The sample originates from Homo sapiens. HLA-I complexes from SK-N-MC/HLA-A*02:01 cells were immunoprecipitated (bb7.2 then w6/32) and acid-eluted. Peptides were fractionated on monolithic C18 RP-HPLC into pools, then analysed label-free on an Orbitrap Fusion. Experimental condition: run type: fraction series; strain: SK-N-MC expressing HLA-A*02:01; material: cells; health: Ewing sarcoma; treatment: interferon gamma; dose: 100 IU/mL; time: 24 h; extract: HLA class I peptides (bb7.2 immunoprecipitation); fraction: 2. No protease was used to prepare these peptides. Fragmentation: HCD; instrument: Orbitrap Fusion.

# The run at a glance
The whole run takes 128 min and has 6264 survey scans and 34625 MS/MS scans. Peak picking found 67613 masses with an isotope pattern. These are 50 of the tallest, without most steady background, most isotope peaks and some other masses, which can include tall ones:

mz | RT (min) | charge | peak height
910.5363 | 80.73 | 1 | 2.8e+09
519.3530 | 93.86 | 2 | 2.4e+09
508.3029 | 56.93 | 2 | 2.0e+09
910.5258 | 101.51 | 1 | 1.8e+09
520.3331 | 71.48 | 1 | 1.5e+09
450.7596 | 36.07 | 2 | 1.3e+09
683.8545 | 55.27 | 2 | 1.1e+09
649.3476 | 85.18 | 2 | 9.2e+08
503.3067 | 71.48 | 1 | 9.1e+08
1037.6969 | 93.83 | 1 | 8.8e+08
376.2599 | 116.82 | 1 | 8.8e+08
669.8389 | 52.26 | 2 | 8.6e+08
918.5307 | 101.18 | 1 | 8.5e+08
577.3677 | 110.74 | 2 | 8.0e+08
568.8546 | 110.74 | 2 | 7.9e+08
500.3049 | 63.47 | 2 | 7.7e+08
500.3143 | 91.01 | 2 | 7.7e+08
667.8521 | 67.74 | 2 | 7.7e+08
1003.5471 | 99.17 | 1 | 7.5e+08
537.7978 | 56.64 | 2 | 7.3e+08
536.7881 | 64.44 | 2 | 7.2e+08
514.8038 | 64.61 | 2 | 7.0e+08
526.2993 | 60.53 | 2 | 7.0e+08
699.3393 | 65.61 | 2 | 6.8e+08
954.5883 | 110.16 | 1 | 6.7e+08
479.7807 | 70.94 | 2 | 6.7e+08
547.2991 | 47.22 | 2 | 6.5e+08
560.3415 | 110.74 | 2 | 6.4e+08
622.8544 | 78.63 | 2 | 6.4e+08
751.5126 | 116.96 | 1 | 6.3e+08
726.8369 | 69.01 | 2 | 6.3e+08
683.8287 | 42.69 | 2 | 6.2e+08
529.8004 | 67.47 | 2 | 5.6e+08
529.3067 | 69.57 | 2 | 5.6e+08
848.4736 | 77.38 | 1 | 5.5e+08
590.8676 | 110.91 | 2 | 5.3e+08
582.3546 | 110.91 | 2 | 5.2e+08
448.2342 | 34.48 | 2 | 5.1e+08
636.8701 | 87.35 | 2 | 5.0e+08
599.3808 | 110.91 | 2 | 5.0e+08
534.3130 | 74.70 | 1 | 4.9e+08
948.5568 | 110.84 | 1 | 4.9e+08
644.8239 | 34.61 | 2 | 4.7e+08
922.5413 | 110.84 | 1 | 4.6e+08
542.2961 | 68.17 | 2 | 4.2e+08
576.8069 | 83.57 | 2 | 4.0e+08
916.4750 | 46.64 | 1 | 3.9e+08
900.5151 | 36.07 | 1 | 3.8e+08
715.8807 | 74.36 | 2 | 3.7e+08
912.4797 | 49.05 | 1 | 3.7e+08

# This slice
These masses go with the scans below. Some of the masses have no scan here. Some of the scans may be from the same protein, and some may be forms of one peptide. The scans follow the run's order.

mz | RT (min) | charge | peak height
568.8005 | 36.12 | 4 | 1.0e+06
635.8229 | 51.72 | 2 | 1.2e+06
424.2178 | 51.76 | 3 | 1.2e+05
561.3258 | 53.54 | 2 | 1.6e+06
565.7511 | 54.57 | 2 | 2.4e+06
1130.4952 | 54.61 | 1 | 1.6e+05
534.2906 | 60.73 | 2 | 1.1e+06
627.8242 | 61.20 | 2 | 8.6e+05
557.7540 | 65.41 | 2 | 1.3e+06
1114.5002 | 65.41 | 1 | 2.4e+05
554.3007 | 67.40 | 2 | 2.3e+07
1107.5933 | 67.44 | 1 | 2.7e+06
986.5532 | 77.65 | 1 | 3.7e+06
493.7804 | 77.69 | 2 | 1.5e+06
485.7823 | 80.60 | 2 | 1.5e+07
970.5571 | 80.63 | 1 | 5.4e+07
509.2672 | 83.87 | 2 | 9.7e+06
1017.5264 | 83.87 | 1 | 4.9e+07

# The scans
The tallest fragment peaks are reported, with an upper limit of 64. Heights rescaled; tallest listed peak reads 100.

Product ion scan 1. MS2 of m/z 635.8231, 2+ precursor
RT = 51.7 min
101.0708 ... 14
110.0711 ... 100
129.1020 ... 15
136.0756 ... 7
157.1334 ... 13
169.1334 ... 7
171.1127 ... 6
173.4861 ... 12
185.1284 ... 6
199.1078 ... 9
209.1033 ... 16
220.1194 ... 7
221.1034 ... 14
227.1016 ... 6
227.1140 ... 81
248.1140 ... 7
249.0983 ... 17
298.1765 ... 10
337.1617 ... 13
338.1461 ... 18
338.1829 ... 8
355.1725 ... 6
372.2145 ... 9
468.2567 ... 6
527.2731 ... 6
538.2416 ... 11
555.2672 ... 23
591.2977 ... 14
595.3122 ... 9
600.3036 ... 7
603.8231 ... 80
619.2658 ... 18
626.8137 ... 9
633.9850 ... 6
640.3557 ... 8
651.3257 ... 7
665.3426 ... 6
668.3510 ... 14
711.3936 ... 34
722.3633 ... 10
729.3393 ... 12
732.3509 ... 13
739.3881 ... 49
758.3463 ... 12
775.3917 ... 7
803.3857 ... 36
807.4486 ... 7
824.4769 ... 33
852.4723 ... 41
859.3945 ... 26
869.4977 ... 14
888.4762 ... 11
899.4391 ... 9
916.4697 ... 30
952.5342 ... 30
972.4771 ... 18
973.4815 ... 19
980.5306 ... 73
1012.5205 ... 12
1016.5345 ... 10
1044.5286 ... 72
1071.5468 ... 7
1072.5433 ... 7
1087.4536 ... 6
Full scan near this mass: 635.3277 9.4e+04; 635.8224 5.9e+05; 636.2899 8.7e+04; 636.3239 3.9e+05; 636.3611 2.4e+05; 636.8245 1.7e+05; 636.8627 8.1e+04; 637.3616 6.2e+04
Fragment ions: 110.0711 -> H immonium | 227.1140 -> y2+ | 603.8231 -> precursor-CH4SO++ | 980.5306 -> b8-CH4SO+ | 1044.5286 -> b8+ | 739.3881 -> b6-CH4SO+ | 852.4723 -> b7-CH4SO+ | 803.3857 -> b6+ | 916.4697 -> b7+ | 555.2672 -> b4-CH4SO+ | 619.2658 -> b4+ | 338.1461 -> y3-NH3+ | 209.1033 -> y2-H2O+ | 591.2977 -> b9++ | 101.0708 -> Q immonium | 668.3510 -> b5-CH4SO+ | 732.3509 -> b5+ | 337.1617 -> y3-H2O+ | 888.4762 -> a7+ | 1016.5345 -> a8+ | 626.8137 -> precursor-H2O++ | 899.4391 -> b7-NH3+ | 775.3917 -> a6+ | 355.1725 -> y3+ | 468.2567 -> y4+
ID: RM(ox)WEIAIQHA (99%)
Protein: Serine/threonine-protein kinase D1 (PRKD1, Q15139)

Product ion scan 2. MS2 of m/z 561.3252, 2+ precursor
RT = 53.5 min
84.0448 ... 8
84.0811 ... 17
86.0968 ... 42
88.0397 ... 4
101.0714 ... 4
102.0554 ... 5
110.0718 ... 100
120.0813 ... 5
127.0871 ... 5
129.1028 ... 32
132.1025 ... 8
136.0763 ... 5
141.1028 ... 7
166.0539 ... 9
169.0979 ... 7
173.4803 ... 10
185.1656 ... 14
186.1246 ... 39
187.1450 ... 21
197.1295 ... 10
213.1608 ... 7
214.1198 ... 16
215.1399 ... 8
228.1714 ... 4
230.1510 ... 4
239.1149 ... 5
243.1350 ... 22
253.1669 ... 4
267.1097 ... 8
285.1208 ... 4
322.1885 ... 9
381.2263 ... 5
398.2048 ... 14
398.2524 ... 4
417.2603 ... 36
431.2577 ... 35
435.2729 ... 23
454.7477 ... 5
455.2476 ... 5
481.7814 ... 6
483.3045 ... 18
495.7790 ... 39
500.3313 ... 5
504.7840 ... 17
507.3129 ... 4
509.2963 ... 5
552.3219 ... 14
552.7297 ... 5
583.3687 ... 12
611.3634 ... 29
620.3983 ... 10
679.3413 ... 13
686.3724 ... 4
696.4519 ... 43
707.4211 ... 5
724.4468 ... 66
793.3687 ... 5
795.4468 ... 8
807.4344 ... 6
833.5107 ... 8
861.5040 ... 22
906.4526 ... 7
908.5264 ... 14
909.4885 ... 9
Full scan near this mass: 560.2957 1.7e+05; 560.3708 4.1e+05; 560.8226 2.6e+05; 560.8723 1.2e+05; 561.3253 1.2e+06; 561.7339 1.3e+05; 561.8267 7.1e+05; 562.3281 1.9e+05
Fragment ions: 110.0718 -> H immonium | 724.4468 -> b6+ | 696.4519 -> a6+ | 86.0968 -> L/I immonium | 495.7790 -> b8++ | 186.1246 -> a2+ | 431.2577 -> b7++ | 611.3634 -> b5+ | 243.1350 -> y2-H2O+ | 861.5040 -> b7+ | 483.3045 -> b4+ | 214.1198 -> b2+ | 552.3219 -> precursor-H2O++ | 398.2048 -> y3+ | 908.5264 -> y7+ | 583.3687 -> a5+ | 795.4468 -> y6+ | 833.5107 -> a7+ | 132.1025 -> y1+ | 84.0448 -> E-H2O immonium | 267.1097 -> HE internal | 707.4211 -> b6-NH3+ | 102.0554 -> E immonium | 239.1149 -> HE-CO internal | 398.2524 -> LRQ internal | 101.0714 -> Q immonium
ID: NVLRQLHEL (99%)
Protein: ER membrane protein complex subunit 1 (EMC1, Q8N766)
Probably co-isolated: VLTKEDFRL/2 at m/z 560.82, with 213.1608 -> b2+ | 435.2729 -> y3+ | 679.3413 -> y5+ | 686.3724 -> b6+ | 807.4344 -> y6+

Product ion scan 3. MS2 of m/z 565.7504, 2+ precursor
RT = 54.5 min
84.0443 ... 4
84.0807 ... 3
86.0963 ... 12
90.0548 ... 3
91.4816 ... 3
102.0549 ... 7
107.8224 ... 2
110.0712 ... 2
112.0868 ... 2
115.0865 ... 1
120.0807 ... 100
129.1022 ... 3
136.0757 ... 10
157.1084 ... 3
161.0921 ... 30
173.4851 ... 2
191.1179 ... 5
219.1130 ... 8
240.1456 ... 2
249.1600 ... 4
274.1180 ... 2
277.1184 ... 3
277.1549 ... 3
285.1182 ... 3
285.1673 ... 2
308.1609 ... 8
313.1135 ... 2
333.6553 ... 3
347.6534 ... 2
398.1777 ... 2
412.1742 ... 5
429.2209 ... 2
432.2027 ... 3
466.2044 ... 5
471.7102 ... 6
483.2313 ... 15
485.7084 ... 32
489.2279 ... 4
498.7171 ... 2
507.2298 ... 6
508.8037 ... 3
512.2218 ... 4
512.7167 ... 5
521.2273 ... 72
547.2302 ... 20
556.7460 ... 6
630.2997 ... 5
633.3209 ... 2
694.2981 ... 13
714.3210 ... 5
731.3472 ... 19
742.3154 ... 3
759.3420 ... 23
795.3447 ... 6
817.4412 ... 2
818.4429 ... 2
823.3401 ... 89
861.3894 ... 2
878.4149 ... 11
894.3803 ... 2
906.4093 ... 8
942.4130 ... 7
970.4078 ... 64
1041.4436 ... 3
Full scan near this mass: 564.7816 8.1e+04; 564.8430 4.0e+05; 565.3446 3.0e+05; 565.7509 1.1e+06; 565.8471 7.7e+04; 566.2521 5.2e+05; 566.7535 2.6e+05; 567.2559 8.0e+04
Fragment ions: 120.0807 -> F immonium | 823.3401 -> b6+ | 521.2273 -> b8++ | 970.4078 -> b7+ | 485.7084 -> b7++ | 161.0921 -> y2+ | 759.3420 -> b6-CH4SO+ | 547.2302 -> b4+ | 483.2313 -> b4-CH4SO+ | 694.2981 -> b5+ | 219.1130 -> FA internal | 906.4093 -> b7-CH4SO+ | 308.1609 -> y3+ | 102.0549 -> E immonium | 942.4130 -> a7+ | 795.3447 -> a6+ | 556.7460 -> precursor-H2O++ | 191.1179 -> FA-CO internal | 512.7167 -> b8-NH3++ | 630.2997 -> b5-CH4SO+ | 412.1742 -> b6++ | 512.2218 -> b8-H2O++ | 84.0443 -> E-H2O immonium | 277.1184 -> FE internal | 90.0548 -> y1+ | 1041.4436 -> b8+ | 432.2027 -> b3+ | 285.1673 -> b2+ | 112.0868 -> R-NH3 immonium | 347.6534 -> b5++ | 274.1180 -> b4++
ID: RQM(ox)DFEFAA (99%)
Protein: Protein unc-50 homolog (UNC50, Q53HI1)

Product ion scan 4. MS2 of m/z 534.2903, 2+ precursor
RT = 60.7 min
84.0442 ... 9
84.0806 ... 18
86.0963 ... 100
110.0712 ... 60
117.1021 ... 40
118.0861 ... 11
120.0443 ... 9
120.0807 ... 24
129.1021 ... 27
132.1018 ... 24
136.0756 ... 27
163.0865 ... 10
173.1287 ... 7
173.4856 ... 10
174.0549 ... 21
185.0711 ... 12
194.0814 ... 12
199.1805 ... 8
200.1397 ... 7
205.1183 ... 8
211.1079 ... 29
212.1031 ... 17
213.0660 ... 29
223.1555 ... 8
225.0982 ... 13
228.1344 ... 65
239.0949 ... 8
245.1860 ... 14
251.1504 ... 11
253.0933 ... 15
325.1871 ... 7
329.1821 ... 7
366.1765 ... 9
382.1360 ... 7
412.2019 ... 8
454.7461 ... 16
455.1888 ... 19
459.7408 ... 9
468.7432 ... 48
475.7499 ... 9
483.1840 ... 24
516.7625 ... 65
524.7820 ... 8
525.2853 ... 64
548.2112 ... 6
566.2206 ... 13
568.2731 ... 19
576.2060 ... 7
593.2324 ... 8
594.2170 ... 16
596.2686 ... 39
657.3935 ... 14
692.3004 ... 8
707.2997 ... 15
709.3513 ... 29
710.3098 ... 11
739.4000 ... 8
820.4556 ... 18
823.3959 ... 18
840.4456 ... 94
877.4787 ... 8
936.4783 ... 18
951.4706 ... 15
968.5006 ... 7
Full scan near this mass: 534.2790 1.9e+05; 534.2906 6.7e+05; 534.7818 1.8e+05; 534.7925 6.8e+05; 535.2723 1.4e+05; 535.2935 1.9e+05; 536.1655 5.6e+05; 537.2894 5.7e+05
Fragment ions: 86.0963 -> L/I immonium | 840.4456 -> y7+ | 228.1344 -> b2+ | 525.2853 -> precursor-H2O++ | 110.0712 -> H immonium | 468.7432 -> b8++ | 211.1079 -> b2-NH3+ | 132.1018 -> y1+ | 483.1840 -> TEDH internal | 936.4783 -> b8+ | 823.3959 -> b7+ | 253.0933 -> DH internal | 951.4706 -> y8-NH3+ | 245.1860 -> y2+ | 225.0982 -> DH-CO internal | 251.1504 -> HL internal | 710.3098 -> b6+ | 84.0442 -> E-H2O immonium | 366.1765 -> DHL internal | 475.7499 -> y8-H2O++ | 459.7408 -> b8-H2O++ | 739.4000 -> y6+ | 412.2019 -> b7++ | 692.3004 -> b6-H2O+ | 223.1555 -> HL-CO internal | 968.5006 -> y8+ | 382.1360 -> EDH internal | 200.1397 -> a2+ | 329.1821 -> b3+
ID: VQTEDHLLL (99%)
Protein: ER membrane protein complex subunit 1 (EMC1, Q8N766)

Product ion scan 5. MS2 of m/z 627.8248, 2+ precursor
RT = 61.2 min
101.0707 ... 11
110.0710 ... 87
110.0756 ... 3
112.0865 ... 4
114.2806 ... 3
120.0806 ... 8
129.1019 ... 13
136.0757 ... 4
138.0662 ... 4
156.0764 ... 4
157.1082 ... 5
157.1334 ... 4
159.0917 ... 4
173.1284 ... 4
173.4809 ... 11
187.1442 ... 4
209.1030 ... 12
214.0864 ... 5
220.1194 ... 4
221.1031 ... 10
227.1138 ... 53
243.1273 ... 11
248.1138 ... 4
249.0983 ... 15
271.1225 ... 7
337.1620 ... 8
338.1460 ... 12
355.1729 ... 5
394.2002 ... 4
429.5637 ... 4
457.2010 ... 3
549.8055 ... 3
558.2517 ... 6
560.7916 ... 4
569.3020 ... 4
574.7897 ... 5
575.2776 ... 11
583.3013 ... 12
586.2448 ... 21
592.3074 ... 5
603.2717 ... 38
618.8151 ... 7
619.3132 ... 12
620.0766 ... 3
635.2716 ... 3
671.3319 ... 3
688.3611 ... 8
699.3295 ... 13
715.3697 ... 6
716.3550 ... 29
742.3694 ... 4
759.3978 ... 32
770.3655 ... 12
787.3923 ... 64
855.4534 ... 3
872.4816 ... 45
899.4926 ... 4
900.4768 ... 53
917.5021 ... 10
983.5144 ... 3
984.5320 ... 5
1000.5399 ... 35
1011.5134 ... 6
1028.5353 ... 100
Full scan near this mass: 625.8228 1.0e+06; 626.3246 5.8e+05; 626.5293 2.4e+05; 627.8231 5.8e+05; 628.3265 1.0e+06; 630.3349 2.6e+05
Relative to scan 1, the neutral mass is about 16.00 Da lighter. Recurring here: that scan's y2+ and y3+. Shifted by that mass: scan 1's b4+ to 603.2717, b5+ to 716.3550, b6+ to 787.3923, b7+ to 900.4768, b8+ to 1028.5353.
Fragment ions: 1028.5353 -> b8+ | 110.0710 -> H immonium | 787.3923 -> b6+ | 227.1138 -> y2+ | 900.4768 -> b7+ | 872.4816 -> a7+ | 603.2717 -> b4+ | 1000.5399 -> a8+ | 759.3978 -> a6+ | 716.3550 -> b5+ | 586.2448 -> b4-NH3+ | 699.3295 -> b5-NH3+ | 619.3132 -> precursor-NH3++ | 209.1030 -> y2-H2O+ | 583.3013 -> b9++ | 338.1460 -> y3-NH3+ | 770.3655 -> b6-NH3+ | 575.2776 -> a4+ | 101.0707 -> Q immonium | 688.3611 -> a5+ | 337.1620 -> y3-H2O+ | 271.1225 -> b2-NH3+ | 618.8151 -> precursor-H2O++ | 1011.5134 -> b8-NH3+ | 574.7897 -> b9-NH3++ | 355.1729 -> y3+ | 112.0865 -> R-NH3 immonium | 394.2002 -> b6++ | 159.0917 -> W immonium | 457.2010 -> b3-NH3+
ID: RMWEIAIQHA (99%)
Protein: Serine/threonine-protein kinase D1 (PRKD1, Q15139)

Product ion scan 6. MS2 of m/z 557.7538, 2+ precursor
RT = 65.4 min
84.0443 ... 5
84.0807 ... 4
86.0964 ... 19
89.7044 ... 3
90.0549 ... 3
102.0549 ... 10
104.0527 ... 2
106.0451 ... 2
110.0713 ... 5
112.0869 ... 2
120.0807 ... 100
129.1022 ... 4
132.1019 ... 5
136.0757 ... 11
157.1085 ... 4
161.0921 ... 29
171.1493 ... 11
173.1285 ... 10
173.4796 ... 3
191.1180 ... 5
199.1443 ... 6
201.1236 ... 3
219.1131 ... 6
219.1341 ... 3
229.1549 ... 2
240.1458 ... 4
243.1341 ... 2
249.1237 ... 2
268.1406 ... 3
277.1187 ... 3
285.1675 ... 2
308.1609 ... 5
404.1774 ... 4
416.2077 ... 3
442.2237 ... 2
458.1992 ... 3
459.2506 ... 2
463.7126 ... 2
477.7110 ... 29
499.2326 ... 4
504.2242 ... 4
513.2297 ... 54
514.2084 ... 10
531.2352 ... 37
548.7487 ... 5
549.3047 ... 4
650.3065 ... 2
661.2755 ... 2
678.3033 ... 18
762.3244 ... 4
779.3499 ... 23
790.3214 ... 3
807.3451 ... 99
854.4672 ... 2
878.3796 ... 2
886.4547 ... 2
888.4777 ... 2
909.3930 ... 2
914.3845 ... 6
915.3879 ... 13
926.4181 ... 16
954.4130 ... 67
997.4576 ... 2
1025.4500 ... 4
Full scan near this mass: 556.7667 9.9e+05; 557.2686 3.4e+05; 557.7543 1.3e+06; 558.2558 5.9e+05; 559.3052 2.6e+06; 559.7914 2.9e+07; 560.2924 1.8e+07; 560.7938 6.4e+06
Against scan 3, this peptide measures about 15.99 Da lighter. Shared peaks include that scan's b2+, y1+, y2+ and y3+. Shifted by that mass, divided by the ion's charge: scan 3's b3+ to 416.2077, b4+ to 531.2352, b5+ to 678.3033, b6+ to 807.3451, b6++ to 404.1774.
Fragment ions: 120.0807 -> F immonium | 807.3451 -> b6+ | 954.4130 -> b7+ | 513.2297 -> b8++ | 531.2352 -> b4+ | 161.0921 -> y2+ | 477.7110 -> b7++ | 779.3499 -> a6+ | 678.3033 -> b5+ | 926.4181 -> a7+ | 514.2084 -> b4-NH3+ | 102.0549 -> E immonium | 219.1131 -> FA internal | 308.1609 -> y3+ | 191.1180 -> FA-CO internal | 84.0443 -> E-H2O immonium | 548.7487 -> precursor-H2O++ | 404.1774 -> b6++ | 504.2242 -> b8-H2O++ | 1025.4500 -> b8+ | 416.2077 -> b3+ | 268.1406 -> b2-NH3+ | 277.1187 -> FE internal | 790.3214 -> b6-NH3+ | 90.0549 -> y1+ | 285.1675 -> b2+ | 112.0869 -> R-NH3 immonium | 249.1237 -> FE-CO internal | 997.4576 -> a8+ | 661.2755 -> b5-NH3+ | 650.3065 -> a5+ | 104.0527 -> M immonium
ID: RQMDFEFAA (99%)
Protein: Protein unc-50 homolog (UNC50, Q53HI1)

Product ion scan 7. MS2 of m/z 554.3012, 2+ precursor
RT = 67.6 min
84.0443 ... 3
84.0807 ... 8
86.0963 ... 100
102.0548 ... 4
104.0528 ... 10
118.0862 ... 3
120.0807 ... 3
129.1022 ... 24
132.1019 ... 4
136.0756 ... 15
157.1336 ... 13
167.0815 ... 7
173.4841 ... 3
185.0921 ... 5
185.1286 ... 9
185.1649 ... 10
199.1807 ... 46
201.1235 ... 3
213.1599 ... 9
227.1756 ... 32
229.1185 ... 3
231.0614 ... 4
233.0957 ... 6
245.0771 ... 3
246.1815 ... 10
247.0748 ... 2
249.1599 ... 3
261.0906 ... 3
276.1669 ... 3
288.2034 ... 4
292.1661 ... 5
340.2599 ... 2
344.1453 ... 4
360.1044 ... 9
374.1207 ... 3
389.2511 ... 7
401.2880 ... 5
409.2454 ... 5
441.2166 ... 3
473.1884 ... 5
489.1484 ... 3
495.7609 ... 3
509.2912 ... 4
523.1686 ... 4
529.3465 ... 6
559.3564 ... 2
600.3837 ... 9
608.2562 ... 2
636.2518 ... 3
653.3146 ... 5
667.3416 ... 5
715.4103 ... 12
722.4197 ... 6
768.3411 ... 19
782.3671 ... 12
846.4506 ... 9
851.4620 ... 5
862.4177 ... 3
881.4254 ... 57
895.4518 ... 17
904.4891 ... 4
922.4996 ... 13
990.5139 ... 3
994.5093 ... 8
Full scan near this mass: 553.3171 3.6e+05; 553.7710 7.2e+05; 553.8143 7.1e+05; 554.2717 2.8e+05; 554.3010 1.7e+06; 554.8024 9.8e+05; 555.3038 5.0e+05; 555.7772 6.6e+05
Fragment ions: 86.0963 -> L/I immonium | 881.4254 -> y7+ | 199.1807 -> a2+ | 227.1756 -> b2+ | 768.3411 -> y6+ | 136.0756 -> Y immonium | 246.1815 -> y2+ | 360.1044 -> DDE internal | 994.5093 -> y8+ | 84.0807 -> K-NH3 immonium | 292.1661 -> YK internal | 653.3146 -> y5+ | 473.1884 -> IDDE internal | 409.2454 -> y3+ | 344.1453 -> IDD internal | 231.0614 -> DD internal | 523.1686 -> DDEY internal | 102.0548 -> E immonium | 229.1185 -> ID internal | 118.0862 -> y1+ | 245.0771 -> DE internal | 862.4177 -> b7+ | 495.7609 -> b8++ | 201.1235 -> ID-CO internal | 990.5139 -> b8+ | 84.0443 -> E-H2O immonium | 441.2166 -> y7++ | 340.2599 -> b3+
ID: LLIDDEYKV (99%)
Protein: ER membrane protein complex subunit 1 (EMC1, Q8N766)
Probably co-isolated: EMMDAQLRL/2 at m/z 553.77, with 132.1019 -> y1+ | 261.0906 -> b2+ | 288.2034 -> y2+ | 401.2880 -> y3+ | 529.3465 -> y4+ | 600.3837 -> y5+ | 715.4103 -> y6+ | 846.4506 -> y7+

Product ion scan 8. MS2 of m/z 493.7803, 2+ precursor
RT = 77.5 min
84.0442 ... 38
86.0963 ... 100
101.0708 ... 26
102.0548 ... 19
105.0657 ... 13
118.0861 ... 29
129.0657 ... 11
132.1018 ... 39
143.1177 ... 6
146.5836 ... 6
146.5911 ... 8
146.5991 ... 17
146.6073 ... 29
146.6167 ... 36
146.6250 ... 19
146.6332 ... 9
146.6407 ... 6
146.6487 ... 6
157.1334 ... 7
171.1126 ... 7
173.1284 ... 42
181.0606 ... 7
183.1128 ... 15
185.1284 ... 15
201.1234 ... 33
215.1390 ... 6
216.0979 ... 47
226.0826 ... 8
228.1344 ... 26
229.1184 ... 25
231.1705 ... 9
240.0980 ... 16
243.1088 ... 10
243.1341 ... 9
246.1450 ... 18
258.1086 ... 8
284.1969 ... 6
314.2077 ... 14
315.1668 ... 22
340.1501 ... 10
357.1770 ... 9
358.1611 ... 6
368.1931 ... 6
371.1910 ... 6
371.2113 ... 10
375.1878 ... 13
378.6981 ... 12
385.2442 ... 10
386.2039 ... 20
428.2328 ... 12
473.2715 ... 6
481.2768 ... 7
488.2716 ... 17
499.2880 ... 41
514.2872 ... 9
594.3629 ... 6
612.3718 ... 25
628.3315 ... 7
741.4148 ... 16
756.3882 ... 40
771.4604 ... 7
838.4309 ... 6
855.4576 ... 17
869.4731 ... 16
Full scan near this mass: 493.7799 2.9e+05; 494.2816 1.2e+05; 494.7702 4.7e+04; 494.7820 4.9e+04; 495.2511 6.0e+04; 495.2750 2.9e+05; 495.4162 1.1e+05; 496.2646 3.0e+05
Fragment ions: 86.0963 -> L/I immonium | 216.0979 -> b2+ | 499.2880 -> b5+ | 84.0442 -> E-H2O immonium | 118.0861 -> y1+ | 228.1344 -> y2-H2O+ | 101.0708 -> Q immonium | 612.3718 -> b6+ | 229.1184 -> y2-NH3+ | 315.1668 -> b3+ | 386.2039 -> b4+ | 102.0548 -> E immonium | 246.1450 -> y2+ | 488.2716 -> y4+ | 869.4731 -> b8+ | 741.4148 -> b7+ | 375.1878 -> y3+ | 357.1770 -> y3-H2O+ | 481.2768 -> b5-H2O+ | 771.4604 -> y7+ | 284.1969 -> VAL internal | 594.3629 -> b6-H2O+ | 371.1910 -> LEQ internal | 368.1931 -> b4-H2O+ | 358.1611 -> y3-NH3+
ID: SQVALLEQV (99%)
Protein: Dynactin subunit 3 (DCTN3, O75935)

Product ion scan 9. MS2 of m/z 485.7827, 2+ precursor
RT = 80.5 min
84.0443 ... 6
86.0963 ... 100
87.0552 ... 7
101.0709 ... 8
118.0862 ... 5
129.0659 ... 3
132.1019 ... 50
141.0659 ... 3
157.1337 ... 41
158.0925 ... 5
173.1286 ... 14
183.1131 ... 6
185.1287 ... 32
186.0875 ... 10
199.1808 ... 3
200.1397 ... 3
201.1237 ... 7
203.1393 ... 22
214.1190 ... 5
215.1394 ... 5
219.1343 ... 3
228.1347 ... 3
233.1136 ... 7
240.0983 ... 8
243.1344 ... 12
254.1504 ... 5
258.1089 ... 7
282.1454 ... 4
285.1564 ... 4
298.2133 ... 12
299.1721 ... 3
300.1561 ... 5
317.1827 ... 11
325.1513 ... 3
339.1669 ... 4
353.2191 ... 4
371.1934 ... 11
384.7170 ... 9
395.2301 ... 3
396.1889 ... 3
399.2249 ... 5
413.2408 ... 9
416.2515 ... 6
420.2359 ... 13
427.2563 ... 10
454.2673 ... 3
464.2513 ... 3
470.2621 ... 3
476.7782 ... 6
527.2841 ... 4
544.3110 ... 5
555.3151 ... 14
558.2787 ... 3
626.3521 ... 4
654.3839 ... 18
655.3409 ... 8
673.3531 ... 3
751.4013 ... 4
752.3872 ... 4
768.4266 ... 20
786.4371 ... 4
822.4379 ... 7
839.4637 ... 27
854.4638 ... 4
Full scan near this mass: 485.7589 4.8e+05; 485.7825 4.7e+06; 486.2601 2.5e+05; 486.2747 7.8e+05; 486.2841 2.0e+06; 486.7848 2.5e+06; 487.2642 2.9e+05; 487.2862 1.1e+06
Fragment ions: 86.0963 -> L/I immonium | 132.1019 -> y1+ | 157.1337 -> a2+ | 185.1287 -> b2+ | 839.4637 -> b8+ | 203.1393 -> y2+ | 768.4266 -> b7+ | 654.3839 -> b6+ | 555.3151 -> b5+ | 243.1344 -> LE internal | 298.2133 -> b3+ | 371.1934 -> LEQ internal | 317.1827 -> y3+ | 427.2563 -> b4+ | 186.0875 -> NA internal | 101.0709 -> Q immonium | 240.0983 -> EQ-H2O internal | 655.3409 -> y6-H2O+ | 87.0552 -> N immonium | 822.4379 -> b8-NH3+ | 258.1089 -> EQ internal | 84.0443 -> E-H2O immonium | 416.2515 -> y4+ | 476.7782 -> precursor-H2O++ | 158.0925 -> NA-CO internal | 214.1190 -> VN internal | 300.1561 -> y3-NH3+ | 215.1394 -> LE-CO internal | 544.3110 -> y5+ | 399.2249 -> y4-NH3+ | 786.4371 -> y7+ | 285.1564 -> VNA internal | 751.4013 -> b7-NH3+ | 527.2841 -> y5-NH3+ | 299.1721 -> y3-H2O+ | 673.3531 -> y6+ | 200.1397 -> QV-CO internal | 470.2621 -> LEQV internal | 228.1347 -> QV internal
ID: ALLEQVNAL (99%)
Protein: Dynactin subunit 3 (DCTN3, O75935)

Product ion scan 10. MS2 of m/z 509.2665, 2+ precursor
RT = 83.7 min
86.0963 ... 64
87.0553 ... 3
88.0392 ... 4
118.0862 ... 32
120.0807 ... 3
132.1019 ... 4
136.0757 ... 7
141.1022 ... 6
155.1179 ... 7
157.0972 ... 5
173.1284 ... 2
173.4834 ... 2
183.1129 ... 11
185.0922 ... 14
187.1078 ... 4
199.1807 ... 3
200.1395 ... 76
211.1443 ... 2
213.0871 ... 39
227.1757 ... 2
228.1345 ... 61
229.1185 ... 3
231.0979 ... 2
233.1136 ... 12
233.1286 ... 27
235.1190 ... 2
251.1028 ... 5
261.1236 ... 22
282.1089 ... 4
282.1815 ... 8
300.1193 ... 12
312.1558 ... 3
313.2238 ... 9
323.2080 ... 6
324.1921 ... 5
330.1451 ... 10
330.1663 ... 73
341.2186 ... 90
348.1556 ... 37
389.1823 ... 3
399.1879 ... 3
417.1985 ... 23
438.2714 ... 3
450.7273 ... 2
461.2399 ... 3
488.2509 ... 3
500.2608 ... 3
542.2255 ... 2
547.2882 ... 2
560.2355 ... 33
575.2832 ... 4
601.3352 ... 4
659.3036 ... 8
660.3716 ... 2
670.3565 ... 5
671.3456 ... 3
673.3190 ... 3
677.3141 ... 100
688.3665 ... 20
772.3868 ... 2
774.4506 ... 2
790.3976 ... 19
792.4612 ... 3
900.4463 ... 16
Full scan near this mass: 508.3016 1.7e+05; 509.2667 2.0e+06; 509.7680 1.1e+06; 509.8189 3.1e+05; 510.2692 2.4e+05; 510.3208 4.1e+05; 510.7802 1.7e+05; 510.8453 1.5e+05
Fragment ions: 677.3141 -> y6+ | 341.2186 -> b3+ | 200.1395 -> a2+ | 330.1663 -> y3+ | 86.0963 -> L/I immonium | 228.1345 -> b2+ | 213.0871 -> PD internal | 348.1556 -> PYS internal | 560.2355 -> PYSPD internal | 118.0862 -> y1+ | 233.1286 -> PY-CO internal | 417.1985 -> y4+ | 261.1236 -> PY internal | 688.3665 -> b6+ | 790.3976 -> y7+ | 900.4463 -> b8+ | 185.0922 -> SP internal | 233.1136 -> y2+ | 300.1193 -> SPD internal | 330.1451 -> PYS-H2O internal | 313.2238 -> a3+ | 659.3036 -> y6-H2O+ | 136.0757 -> Y immonium | 323.2080 -> b3-H2O+ | 157.0972 -> SP-CO internal | 670.3565 -> b6-H2O+ | 251.1028 -> YS internal | 324.1921 -> b3-NH3+ | 601.3352 -> b5+ | 282.1089 -> SPD-H2O internal | 88.0392 -> D immonium | 312.1558 -> y3-H2O+ | 199.1807 -> LI-CO internal | 399.1879 -> y4-H2O+ | 438.2714 -> b4+ | 461.2399 -> IPYS internal | 87.0553 -> a1+ | 671.3456 -> b6-NH3+ | 500.2608 -> precursor-H2O++ | 772.3868 -> y7-H2O+ | 660.3716 -> a6+ | 227.1757 -> LI internal | 211.1443 -> IP internal
ID: NLIPYSPDV (99%)
Protein: ER membrane protein complex subunit 1 (EMC1, Q8N766)

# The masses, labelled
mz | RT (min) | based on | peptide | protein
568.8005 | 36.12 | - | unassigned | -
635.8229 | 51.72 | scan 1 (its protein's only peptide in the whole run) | RM(ox)WEIAIQHA | PRKD1 (rests on one peptide)
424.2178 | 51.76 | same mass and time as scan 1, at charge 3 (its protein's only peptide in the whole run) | RM(ox)WEIAIQHA | PRKD1 (rests on one peptide)
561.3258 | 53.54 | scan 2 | NVLRQLHEL | EMC1
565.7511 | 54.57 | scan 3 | RQM(ox)DFEFAA | UNC50
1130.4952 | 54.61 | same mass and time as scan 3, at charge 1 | RQM(ox)DFEFAA | UNC50
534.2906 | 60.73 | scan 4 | VQTEDHLLL | EMC1
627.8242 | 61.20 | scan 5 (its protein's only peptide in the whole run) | RMWEIAIQHA | PRKD1 (rests on one peptide)
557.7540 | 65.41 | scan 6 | RQMDFEFAA | UNC50
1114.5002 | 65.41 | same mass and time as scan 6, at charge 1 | RQMDFEFAA | UNC50
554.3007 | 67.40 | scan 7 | LLIDDEYKV | EMC1
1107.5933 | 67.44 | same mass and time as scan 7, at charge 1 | LLIDDEYKV | EMC1
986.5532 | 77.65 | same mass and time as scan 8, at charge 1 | SQVALLEQV | DCTN3
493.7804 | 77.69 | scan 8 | SQVALLEQV | DCTN3
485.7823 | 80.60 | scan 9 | ALLEQVNAL | DCTN3
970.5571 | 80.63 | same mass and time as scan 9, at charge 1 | ALLEQVNAL | DCTN3
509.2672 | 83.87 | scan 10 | NLIPYSPDV | EMC1
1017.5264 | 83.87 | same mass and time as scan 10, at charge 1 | NLIPYSPDV | EMC1

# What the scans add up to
- Scans 2, 4, 7 and 10: 4 peptides of ER membrane protein complex subunit 1 (EMC1, Q8N766). These scans cover residues 423-431, 641-649, 657-665 and 894-902 of its 993 residues.
- Scans 8 and 9: 2 peptides of Dynactin subunit 3 (DCTN3, O75935). These scans cover residues 96-107 of its 186 residues.